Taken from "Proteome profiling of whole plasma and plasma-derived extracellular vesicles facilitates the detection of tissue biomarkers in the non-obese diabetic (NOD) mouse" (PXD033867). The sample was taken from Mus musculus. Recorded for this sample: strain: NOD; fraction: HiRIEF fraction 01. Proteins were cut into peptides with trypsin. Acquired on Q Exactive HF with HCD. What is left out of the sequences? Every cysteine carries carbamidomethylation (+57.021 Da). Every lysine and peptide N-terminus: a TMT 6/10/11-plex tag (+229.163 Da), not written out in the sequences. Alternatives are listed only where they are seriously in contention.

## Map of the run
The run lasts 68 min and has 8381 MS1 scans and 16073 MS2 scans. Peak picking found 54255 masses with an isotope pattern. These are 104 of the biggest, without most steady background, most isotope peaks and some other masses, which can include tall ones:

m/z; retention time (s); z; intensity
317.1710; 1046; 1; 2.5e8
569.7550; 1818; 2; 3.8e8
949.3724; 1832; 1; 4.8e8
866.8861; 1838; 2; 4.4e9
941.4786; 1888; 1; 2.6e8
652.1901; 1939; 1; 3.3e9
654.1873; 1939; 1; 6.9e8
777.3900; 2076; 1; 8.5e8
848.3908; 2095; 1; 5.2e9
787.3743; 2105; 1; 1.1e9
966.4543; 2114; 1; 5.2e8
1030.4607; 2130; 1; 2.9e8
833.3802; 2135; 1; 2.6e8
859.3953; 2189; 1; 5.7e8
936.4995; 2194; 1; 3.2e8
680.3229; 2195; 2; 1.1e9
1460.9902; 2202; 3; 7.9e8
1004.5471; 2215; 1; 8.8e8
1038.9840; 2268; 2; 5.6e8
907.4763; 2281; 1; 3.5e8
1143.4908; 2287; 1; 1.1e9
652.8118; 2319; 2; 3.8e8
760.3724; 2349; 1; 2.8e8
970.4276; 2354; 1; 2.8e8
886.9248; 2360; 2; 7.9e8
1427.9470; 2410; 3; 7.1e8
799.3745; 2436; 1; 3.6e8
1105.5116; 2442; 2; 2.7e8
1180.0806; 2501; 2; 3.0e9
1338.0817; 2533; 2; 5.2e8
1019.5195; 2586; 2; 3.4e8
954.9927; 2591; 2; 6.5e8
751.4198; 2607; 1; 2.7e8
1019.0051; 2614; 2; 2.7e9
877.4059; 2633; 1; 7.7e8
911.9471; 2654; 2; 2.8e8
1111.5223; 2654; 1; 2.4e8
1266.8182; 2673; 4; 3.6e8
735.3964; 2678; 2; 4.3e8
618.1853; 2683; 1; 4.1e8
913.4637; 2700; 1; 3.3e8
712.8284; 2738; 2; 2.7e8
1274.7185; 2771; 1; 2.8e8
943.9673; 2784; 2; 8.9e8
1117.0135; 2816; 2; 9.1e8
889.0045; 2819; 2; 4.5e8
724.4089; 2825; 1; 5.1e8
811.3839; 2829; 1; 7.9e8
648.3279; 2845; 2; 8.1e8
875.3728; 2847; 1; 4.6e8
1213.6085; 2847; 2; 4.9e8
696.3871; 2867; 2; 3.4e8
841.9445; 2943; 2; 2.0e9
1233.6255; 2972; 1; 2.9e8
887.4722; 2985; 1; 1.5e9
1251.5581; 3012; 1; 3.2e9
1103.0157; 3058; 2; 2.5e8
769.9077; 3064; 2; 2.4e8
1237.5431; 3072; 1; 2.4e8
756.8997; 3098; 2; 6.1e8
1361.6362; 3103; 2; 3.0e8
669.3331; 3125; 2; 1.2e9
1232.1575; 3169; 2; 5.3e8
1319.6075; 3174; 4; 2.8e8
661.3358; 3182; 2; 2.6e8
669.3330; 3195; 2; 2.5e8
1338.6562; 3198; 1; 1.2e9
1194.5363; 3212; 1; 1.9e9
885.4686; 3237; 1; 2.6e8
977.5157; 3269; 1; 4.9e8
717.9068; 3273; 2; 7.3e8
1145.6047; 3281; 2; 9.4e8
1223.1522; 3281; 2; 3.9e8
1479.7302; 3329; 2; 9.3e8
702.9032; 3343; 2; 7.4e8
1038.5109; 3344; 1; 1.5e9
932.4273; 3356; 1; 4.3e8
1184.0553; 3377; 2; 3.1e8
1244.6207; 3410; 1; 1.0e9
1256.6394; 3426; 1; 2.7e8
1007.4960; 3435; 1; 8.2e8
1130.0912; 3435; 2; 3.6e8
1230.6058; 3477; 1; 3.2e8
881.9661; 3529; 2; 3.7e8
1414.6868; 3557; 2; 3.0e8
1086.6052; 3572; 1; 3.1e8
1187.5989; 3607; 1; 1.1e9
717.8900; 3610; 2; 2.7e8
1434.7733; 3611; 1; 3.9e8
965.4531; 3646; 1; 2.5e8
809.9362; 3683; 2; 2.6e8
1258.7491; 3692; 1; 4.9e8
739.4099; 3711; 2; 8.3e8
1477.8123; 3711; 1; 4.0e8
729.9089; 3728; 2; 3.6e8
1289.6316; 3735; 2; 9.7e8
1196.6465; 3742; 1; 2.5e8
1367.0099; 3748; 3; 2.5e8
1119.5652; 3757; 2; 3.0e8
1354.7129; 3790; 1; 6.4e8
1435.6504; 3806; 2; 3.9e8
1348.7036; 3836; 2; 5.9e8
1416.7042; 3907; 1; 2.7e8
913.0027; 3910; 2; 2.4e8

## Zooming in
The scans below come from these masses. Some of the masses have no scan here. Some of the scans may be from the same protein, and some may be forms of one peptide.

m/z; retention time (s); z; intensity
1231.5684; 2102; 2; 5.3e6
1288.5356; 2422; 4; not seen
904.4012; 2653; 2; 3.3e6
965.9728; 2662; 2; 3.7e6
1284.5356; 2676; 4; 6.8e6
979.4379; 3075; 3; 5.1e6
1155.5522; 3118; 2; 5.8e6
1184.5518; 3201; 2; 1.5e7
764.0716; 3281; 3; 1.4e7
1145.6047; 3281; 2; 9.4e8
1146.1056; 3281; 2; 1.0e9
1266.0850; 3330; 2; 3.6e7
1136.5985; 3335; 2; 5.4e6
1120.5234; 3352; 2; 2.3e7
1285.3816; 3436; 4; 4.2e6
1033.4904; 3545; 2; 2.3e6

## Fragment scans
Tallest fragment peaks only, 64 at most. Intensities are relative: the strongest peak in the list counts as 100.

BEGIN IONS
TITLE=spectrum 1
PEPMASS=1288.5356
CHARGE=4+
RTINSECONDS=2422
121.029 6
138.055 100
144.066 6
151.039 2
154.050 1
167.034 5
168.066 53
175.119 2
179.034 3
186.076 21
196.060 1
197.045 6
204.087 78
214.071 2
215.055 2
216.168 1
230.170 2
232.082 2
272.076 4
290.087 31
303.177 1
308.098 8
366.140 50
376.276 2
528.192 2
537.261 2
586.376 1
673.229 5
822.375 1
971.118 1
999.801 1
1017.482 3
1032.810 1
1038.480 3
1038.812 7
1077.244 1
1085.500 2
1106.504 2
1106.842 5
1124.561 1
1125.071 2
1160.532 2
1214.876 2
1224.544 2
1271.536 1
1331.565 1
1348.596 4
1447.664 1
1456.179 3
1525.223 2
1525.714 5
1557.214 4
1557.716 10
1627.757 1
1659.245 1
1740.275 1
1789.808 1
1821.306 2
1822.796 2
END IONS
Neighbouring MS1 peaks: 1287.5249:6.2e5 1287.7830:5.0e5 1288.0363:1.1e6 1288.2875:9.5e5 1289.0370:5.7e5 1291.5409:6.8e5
Top hit: unidentified

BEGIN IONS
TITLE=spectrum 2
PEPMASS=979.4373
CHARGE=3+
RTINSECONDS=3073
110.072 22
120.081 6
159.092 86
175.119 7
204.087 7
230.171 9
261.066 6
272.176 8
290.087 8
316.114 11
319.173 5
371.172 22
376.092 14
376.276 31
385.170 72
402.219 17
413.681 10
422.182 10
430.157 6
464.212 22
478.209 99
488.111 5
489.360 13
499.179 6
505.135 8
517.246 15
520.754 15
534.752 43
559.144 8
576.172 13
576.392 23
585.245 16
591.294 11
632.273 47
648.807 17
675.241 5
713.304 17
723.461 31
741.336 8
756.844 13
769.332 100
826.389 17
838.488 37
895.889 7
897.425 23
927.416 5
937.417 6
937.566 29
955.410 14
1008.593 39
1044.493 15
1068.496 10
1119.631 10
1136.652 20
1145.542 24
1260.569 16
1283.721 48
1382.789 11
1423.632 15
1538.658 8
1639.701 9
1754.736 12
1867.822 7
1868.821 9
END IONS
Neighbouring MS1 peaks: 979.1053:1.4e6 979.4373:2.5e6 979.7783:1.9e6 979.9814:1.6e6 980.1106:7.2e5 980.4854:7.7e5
Top hit: GN(deam)DDHWIIDTDYDTFALQYSCR as its M+1 isotope (confidence 0.90)
Ions assigned:
y1: 175.119
y3: 422.182
y4: 585.245
y5: 713.304
y6: 826.389
y7: 897.425
y8: 1044.493
y9: 1145.542
y10: 1260.569
y11: 1423.632
y12: 1538.658
y13: 1639.701
y14: 1754.736
y15: 1867.822
b2: 402.219
b3: 517.246
b4: 632.273
b5: 769.332
b5++: 385.170
b6: 955.410
b6++: 478.209
b7: 1068.496
b7++: 534.752
b8++: 591.294
b9++: 648.807
b11++: 756.844
b13++: 895.889
a5: 741.336
a6: 927.416
immonium H: 110.072
immonium F: 120.081
immonium W: 159.092
tag ion: 230.171
y15 isotope: 1868.821

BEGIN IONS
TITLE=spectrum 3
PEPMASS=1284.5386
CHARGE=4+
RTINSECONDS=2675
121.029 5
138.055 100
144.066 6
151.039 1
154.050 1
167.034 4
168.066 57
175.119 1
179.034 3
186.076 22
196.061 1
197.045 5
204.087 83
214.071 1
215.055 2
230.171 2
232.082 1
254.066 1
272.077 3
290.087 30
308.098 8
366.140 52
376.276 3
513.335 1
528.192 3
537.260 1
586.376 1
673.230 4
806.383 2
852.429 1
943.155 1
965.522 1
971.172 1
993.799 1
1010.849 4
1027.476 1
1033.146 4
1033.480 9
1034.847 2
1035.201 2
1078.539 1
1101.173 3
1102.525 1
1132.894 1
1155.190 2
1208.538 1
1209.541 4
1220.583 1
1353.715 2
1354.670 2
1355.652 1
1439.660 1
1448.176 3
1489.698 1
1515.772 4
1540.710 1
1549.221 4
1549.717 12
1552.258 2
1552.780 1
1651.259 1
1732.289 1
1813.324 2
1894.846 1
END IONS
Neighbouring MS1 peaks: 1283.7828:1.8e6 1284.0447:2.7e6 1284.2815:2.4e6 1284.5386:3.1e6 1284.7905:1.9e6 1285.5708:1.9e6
Top hit: none found

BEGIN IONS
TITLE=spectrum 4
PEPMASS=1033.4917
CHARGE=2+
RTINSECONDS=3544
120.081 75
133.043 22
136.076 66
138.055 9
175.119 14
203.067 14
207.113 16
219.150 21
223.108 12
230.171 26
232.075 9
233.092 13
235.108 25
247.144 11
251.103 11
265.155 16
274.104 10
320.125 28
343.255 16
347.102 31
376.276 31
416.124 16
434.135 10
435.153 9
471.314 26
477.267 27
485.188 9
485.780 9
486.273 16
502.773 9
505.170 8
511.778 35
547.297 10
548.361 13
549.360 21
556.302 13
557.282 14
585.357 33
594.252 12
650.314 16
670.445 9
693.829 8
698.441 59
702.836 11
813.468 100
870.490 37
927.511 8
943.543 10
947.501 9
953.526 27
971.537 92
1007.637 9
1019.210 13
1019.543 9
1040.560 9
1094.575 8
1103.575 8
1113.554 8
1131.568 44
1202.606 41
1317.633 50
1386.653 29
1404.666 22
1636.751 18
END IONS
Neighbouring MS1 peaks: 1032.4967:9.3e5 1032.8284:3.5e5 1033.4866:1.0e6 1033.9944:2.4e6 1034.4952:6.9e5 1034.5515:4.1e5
Top hit: LQNLDGTCADSYSFVF (confidence 0.99)
Ions assigned:
y2: 265.155
b1: 343.255
b2: 471.314
b3: 585.357
b4: 698.441
b5: 813.468
b6: 870.490
b7: 971.537
b8: 1131.568
b9: 1202.606
b10: 1317.633
b11: 1404.666
y2-H2O: 247.144
b7-H2O: 953.526
b8-H2O: 1113.554
b11-H2O: 1386.653
b13-H2O: 1636.751
a4: 670.445
a7: 943.543
a8: 1103.575
internal DS: 203.067
internal SF-CO: 207.113
internal SY-CO: 223.108
internal CA: 232.075
internal SY-H2O: 233.092
internal SF: 235.108
internal SY: 251.103
internal DGT: 274.104
internal CAD: 347.102
internal DGTC: 434.135
immonium F: 120.081
immonium C(cam): 133.043
immonium Y: 136.076
tag ion: 230.171

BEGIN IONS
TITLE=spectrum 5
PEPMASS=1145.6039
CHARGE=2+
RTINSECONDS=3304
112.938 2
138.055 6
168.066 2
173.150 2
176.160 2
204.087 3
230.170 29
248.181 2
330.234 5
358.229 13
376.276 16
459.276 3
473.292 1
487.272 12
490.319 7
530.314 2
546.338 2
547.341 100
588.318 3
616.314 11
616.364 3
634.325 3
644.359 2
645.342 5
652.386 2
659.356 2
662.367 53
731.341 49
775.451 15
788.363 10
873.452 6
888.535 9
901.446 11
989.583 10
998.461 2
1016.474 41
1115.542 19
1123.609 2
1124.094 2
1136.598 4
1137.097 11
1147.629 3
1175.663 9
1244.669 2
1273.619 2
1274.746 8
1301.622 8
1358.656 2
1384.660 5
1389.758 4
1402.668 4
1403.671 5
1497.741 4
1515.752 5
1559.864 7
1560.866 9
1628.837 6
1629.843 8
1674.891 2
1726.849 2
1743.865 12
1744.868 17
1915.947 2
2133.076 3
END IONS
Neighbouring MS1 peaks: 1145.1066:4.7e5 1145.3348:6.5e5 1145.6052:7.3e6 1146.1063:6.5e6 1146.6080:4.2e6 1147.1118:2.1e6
Top hit: QEEDGIDVWTLLN(deam)GNK (confidence 0.99)
Ions assigned:
y1: 376.276
y2: 490.319
y3: 547.341
y4: 662.367
y5: 775.451
y6: 888.535
y7: 989.583
y8: 1175.663
y10: 1389.758
y12: 1559.864
y13: 1674.891
b1: 358.229
b2: 487.272
b3: 616.314
b4: 731.341
b5: 788.363
b6: 901.446
b7: 1016.474
b8: 1115.542
b9: 1301.622
b10: 1402.668
b11: 1515.752
b12: 1628.837
b13: 1743.865
y2-NH3: 473.292
y3-NH3: 530.314
y4-H2O: 644.359
y4-NH3: 645.342
y15-NH3: 1915.947
b7-H2O: 998.461
b10-H2O: 1384.660
b11-H2O: 1497.741
b13-NH3: 1726.849
a1: 330.234
a2: 459.276
a3: 588.318
a6: 873.452
a9: 1273.619
precursor-H2O++: 1136.598
precursor-NH3++: 1137.097
tag ion: 230.170
b10 isotope: 1403.671
y12 isotope: 1560.866
b12 isotope: 1629.843
b13 isotope: 1744.868

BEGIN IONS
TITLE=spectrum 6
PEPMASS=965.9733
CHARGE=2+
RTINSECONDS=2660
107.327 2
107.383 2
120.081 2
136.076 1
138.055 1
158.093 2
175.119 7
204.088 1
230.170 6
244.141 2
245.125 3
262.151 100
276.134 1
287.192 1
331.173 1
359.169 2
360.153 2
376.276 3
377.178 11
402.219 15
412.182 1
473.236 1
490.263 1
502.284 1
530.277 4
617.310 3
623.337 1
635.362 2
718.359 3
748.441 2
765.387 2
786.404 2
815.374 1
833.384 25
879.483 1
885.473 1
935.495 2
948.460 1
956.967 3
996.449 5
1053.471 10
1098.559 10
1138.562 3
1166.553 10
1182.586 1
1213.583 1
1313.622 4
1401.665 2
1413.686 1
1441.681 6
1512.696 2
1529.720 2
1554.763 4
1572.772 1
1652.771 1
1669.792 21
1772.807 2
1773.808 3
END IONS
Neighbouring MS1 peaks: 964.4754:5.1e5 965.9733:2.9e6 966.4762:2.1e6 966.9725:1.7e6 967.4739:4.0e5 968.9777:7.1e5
Top hit: GDQSTDYGIFQIN(deam)SR (confidence 0.99)
Ions assigned:
y1: 175.119
y2: 262.151
y3: 377.178
y4: 490.263
y6: 765.387
y8: 935.495
y9: 1098.559
y10: 1213.583
y12: 1401.665
y13: 1529.720
b1: 287.192
b2: 402.219
b3: 530.277
b4: 617.310
b5: 718.359
b6: 833.384
b7: 996.449
b8: 1053.471
b9: 1166.553
b10: 1313.622
b11: 1441.681
b12: 1554.763
b13: 1669.792
y1-NH3: 158.093
y2-H2O: 244.141
y2-NH3: 245.125
y3-H2O: 359.169
y3-NH3: 360.153
y4-NH3: 473.236
y13-NH3: 1512.696
b6-H2O: 815.374
b13-NH3: 1652.771
a3: 502.284
a9: 1138.562
a11: 1413.686
precursor-H2O++: 956.967
internal FQ: 276.134
immonium F: 120.081
immonium Y: 136.076
tag ion: 230.170

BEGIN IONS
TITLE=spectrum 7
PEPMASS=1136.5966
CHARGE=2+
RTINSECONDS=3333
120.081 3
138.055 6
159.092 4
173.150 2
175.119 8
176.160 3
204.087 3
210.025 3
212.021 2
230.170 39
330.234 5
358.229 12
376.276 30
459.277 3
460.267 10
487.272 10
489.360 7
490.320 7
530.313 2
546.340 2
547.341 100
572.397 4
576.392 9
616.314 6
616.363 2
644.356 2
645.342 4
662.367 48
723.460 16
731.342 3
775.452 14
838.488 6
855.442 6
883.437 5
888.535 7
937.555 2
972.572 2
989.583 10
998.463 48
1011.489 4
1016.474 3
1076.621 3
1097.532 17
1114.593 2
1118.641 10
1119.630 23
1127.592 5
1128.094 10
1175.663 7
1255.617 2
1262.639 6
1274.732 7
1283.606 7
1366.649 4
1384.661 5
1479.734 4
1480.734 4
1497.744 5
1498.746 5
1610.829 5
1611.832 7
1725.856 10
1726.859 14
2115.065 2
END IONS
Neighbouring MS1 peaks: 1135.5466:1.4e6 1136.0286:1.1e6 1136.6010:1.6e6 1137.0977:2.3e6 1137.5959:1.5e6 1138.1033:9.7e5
Top hit: unidentified

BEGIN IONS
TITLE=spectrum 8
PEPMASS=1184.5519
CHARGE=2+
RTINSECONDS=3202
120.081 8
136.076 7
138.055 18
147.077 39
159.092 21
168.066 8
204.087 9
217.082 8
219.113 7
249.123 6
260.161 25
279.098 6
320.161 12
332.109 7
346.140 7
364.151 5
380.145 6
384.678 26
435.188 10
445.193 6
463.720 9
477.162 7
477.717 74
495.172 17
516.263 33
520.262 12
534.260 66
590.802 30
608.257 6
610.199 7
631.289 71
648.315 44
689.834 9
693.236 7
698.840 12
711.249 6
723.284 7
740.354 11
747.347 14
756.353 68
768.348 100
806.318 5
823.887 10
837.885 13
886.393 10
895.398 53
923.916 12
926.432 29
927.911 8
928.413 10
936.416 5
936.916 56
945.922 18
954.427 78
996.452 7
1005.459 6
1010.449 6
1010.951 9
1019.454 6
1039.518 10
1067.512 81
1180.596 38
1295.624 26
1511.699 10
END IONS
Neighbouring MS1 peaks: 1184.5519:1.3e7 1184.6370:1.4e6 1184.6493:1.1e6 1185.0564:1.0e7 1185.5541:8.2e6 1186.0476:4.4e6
Top hit: GNDDHWIIDTDYDTFALQ (confidence 0.99)
Ions assigned:
y1: 147.077
y2: 260.161
b3: 516.263
b4: 631.289
b5: 768.348
b6: 954.427
b7: 1067.512
b8: 1180.596
b9: 1295.624
b9++: 648.315
b10++: 698.840
b11: 1511.699
b11++: 756.353
b12++: 837.885
b13++: 895.398
b14++: 945.922
b15++: 1019.454
b6-H2O: 936.416
b10-H2O++: 689.834
b11-H2O++: 747.347
b13-H2O++: 886.393
b14-H2O++: 936.916
b15-H2O++: 1010.449
b15-NH3++: 1010.951
a5: 740.354
a6: 926.432
a7: 1039.518
internal DT: 217.082
internal FA: 219.113
internal TF: 249.123
internal DY: 279.098
internal TFA: 320.161
internal DTD: 332.109
internal DTF-H2O: 346.140
internal DTF: 364.151
internal TDY: 380.145
internal DTFA: 435.188
internal IDTD: 445.193
internal DTDY: 495.172
immonium F: 120.081
immonium Y: 136.076
immonium W: 159.092

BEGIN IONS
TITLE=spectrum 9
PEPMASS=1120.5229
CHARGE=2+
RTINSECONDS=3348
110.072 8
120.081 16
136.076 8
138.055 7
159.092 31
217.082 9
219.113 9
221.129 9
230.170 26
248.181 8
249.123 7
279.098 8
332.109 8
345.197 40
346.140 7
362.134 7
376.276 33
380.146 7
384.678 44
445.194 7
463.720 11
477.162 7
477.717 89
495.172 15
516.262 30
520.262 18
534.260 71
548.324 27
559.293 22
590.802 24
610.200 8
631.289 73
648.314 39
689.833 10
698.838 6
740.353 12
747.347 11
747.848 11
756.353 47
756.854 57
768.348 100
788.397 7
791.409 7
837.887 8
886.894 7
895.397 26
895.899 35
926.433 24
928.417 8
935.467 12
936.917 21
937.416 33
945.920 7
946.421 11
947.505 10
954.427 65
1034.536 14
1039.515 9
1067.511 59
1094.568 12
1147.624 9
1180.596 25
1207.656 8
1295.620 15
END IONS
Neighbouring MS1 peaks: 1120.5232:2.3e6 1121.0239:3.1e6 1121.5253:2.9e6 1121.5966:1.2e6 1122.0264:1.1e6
Relative to scan 8, this peptide measures about 128.06 Da lighter. The peaks in common include scan 8's b8, b9, b9++, b10++, b11++, b12++, b13++ and b14++.
Top hit: GNDDHWIIDTDYDTFAL (confidence 0.99)
Ions assigned:
b3: 516.262
b4: 631.289
b5: 768.348
b6: 954.427
b7: 1067.511
b8: 1180.596
b8++: 590.802
b9: 1295.620
b9++: 648.314
b10++: 698.838
b11++: 756.353
b12++: 837.887
b13++: 895.397
b14++: 945.920
b10-H2O++: 689.833
b11-H2O++: 747.347
b14-H2O++: 936.917
a5: 740.353
a6: 926.433
a7: 1039.515
internal DT: 217.082
internal FA: 219.113
internal TF-CO: 221.129
internal TF: 249.123
internal DY: 279.098
internal DTD: 332.109
internal TDY-H2O: 362.134
internal TDY: 380.146
internal IDTD: 445.194
internal DTDY: 495.172
immonium H: 110.072
immonium F: 120.081
immonium Y: 136.076
immonium W: 159.092
tag ion: 230.170
b11-H2O++ isotope: 747.848
b11++ isotope: 756.854
b13++ isotope: 895.899
b14-H2O++ isotope: 937.416
b14++ isotope: 946.421

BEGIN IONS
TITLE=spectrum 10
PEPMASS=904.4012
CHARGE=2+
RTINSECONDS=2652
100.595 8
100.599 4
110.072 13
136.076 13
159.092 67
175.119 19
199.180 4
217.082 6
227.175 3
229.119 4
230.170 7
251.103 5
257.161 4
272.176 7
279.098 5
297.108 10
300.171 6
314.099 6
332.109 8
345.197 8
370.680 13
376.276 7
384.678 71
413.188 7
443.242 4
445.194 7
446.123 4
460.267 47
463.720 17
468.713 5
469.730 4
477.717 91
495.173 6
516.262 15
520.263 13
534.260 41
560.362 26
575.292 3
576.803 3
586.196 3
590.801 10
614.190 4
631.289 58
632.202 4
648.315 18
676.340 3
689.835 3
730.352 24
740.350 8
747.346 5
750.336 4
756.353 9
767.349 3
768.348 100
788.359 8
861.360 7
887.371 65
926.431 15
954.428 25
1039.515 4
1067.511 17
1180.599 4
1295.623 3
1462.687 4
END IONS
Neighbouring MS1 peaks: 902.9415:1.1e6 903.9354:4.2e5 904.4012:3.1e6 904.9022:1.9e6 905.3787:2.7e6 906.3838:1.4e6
Against scan 9, this peptide measures about 432.24 Da lighter. Shared peaks include scan 9's b5, b6, b7, b8, b8++, b9, b9++ and b11++.
Top hit: GNDDHWIIDTDYD (confidence 0.99)
Ions assigned:
y2: 297.108
b3: 516.262
b4: 631.289
b5: 768.348
b6: 954.428
b6++: 477.717
b7: 1067.511
b7++: 534.260
b8: 1180.599
b8++: 590.801
b9: 1295.623
b9++: 648.315
b11++: 756.353
y2-H2O: 279.098
y4-H2O: 495.173
b5-H2O: 750.336
b6-H2O++: 468.713
b10-H2O++: 689.835
b11-H2O++: 747.346
a5: 740.350
a6: 926.431
a7: 1039.515
internal II-CO: 199.180
internal DT: 217.082
internal II: 227.175
internal ID: 229.119
internal WI-CO: 272.176
internal WI: 300.171
internal DTD-H2O: 314.099
internal DTD: 332.109
internal IDTD: 445.194
immonium H: 110.072
immonium Y: 136.076
immonium W: 159.092
tag ion: 230.170

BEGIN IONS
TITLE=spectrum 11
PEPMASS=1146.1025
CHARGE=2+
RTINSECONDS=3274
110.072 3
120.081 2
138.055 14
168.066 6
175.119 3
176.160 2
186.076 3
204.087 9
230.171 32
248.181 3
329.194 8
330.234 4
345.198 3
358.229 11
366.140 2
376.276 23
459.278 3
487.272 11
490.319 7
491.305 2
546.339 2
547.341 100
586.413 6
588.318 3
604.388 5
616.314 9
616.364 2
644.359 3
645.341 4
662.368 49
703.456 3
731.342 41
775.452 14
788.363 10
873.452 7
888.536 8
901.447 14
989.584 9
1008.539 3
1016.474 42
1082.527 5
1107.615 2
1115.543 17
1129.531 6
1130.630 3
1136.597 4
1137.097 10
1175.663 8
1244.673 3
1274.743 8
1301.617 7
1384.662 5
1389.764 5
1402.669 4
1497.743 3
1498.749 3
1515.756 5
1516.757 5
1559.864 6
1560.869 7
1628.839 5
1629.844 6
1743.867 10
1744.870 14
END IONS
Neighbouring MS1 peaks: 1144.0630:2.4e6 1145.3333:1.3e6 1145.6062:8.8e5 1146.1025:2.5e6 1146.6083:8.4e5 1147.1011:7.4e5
Top hit: QEEDGIDVWTLLN(deam)GNK as its M+1 isotope (confidence 0.90)
Ions assigned:
y1: 376.276
y2: 490.319
y3: 547.341
y4: 662.368
y5: 775.452
y6: 888.536
y7: 989.584
y8: 1175.663
y9: 1274.743
y10: 1389.764
y12: 1559.864
b1: 358.229
b2: 487.272
b3: 616.314
b4: 731.342
b5: 788.363
b6: 901.447
b7: 1016.474
b8: 1115.543
b9: 1301.617
b10: 1402.669
b11: 1515.756
b12: 1628.839
b13: 1743.867
y4-H2O: 644.359
y4-NH3: 645.341
b10-H2O: 1384.662
b11-H2O: 1497.743
a1: 330.234
a2: 459.278
a3: 588.318
a6: 873.452
precursor-H2O++: 1136.597
precursor-NH3++: 1137.097
tag ion: 230.171
b11-H2O isotope: 1498.749
b11 isotope: 1516.757
y12 isotope: 1560.869
b12 isotope: 1629.844
b13 isotope: 1744.870

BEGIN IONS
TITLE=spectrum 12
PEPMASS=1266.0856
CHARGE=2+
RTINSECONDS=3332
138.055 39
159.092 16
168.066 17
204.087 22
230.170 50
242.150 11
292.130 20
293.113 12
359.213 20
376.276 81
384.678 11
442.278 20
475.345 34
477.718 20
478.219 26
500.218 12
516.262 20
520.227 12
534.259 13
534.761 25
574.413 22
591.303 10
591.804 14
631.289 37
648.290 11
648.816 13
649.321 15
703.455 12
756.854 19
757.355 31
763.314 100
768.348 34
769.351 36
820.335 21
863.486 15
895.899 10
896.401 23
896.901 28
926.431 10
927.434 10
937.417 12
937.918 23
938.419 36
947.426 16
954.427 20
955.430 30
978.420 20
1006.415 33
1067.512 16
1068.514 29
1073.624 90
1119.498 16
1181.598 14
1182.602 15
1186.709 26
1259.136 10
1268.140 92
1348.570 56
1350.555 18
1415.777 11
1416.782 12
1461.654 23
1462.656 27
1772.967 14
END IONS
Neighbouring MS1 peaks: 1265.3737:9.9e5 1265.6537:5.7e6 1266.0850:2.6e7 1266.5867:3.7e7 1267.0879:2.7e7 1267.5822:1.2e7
Against scan 8, this peptide measures about 163.07 Da heavier. The peaks in common include scan 8's b3, b4, b5, b6 and b7.
Top hit: GNDDHWIIDTDYDTFALQY (confidence 0.85)
Ions assigned:
b3: 516.262
b4: 631.289
b5: 768.348
b6: 954.427
b7: 1067.512
y2-H2O: 292.130
y2-NH3: 293.113
a6: 926.431
immonium W: 159.092
tag ion: 230.170
a6 isotope: 927.434

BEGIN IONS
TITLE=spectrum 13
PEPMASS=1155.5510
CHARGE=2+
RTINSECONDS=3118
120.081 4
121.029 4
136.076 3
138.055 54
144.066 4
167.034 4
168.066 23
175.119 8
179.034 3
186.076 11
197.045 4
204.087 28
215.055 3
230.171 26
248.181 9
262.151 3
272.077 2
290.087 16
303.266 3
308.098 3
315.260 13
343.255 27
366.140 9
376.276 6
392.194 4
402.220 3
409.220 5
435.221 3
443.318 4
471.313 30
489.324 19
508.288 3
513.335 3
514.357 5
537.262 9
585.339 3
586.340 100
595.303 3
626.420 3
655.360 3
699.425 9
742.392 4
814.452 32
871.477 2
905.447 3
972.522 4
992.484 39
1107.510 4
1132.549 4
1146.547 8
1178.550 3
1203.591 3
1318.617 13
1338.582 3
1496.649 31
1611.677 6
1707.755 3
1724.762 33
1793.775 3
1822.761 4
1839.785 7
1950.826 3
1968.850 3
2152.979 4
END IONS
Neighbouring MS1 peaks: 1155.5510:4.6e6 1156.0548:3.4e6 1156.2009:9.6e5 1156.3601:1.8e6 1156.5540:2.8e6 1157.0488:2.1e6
Top hit: LQN(deam)LDGTCADSYSFVFSR (confidence 0.99)
Ions assigned:
y1: 175.119
y2: 262.151
y3: 409.220
y4: 508.288
y5: 655.360
y6: 742.392
y7: 905.447
y8: 992.484
y9: 1107.510
y10: 1178.550
y11: 1338.582
y13: 1496.649
y14: 1611.677
y15: 1724.762
y16: 1839.785
b1: 343.255
b2: 471.313
b3: 586.340
b4: 699.425
b5: 814.452
b6: 871.477
b7: 972.522
b8: 1132.549
b9: 1203.591
b10: 1318.617
y3-NH3: 392.194
y16-NH3: 1822.761
y17-NH3: 1950.826
a1: 315.260
a2: 443.318
precursor-H2O++: 1146.547
immonium F: 120.081
immonium Y: 136.076
tag ion: 230.171

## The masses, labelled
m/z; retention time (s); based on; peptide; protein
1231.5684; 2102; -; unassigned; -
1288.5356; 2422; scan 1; unassigned; -
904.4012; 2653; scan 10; GNDDHWIIDTDYD; Rbp4
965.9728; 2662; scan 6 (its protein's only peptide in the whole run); GDQSTDYGIFQIN(deam)SR; Lyz2 (rests on one peptide)
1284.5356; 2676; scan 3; unassigned; -
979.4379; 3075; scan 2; GN(deam)DDHWIIDTDYDTFALQYSCR as its M+1 isotope; Rbp4
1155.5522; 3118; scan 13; LQN(deam)LDGTCADSYSFVFSR; Rbp4
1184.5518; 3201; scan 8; GNDDHWIIDTDYDTFALQ; Rbp4
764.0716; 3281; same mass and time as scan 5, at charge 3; QEEDGIDVWTLLN(deam)GNK; Selenop
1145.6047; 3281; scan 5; QEEDGIDVWTLLN(deam)GNK; Selenop
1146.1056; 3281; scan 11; QEEDGIDVWTLLN(deam)GNK as its M+1 isotope; Selenop
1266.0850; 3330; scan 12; GNDDHWIIDTDYDTFALQY; Rbp4
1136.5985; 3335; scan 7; unassigned; -
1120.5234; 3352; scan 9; GNDDHWIIDTDYDTFAL; Rbp4
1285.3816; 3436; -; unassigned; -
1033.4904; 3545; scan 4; LQNLDGTCADSYSFVF; Rbp4

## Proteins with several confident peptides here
- Scans 2, 4, 8, 9, 10, 12 and 13: 7 peptides of Retinol-binding protein 4 (Rbp4, Q00724). These scans cover residues 118-157 of its 201 residues.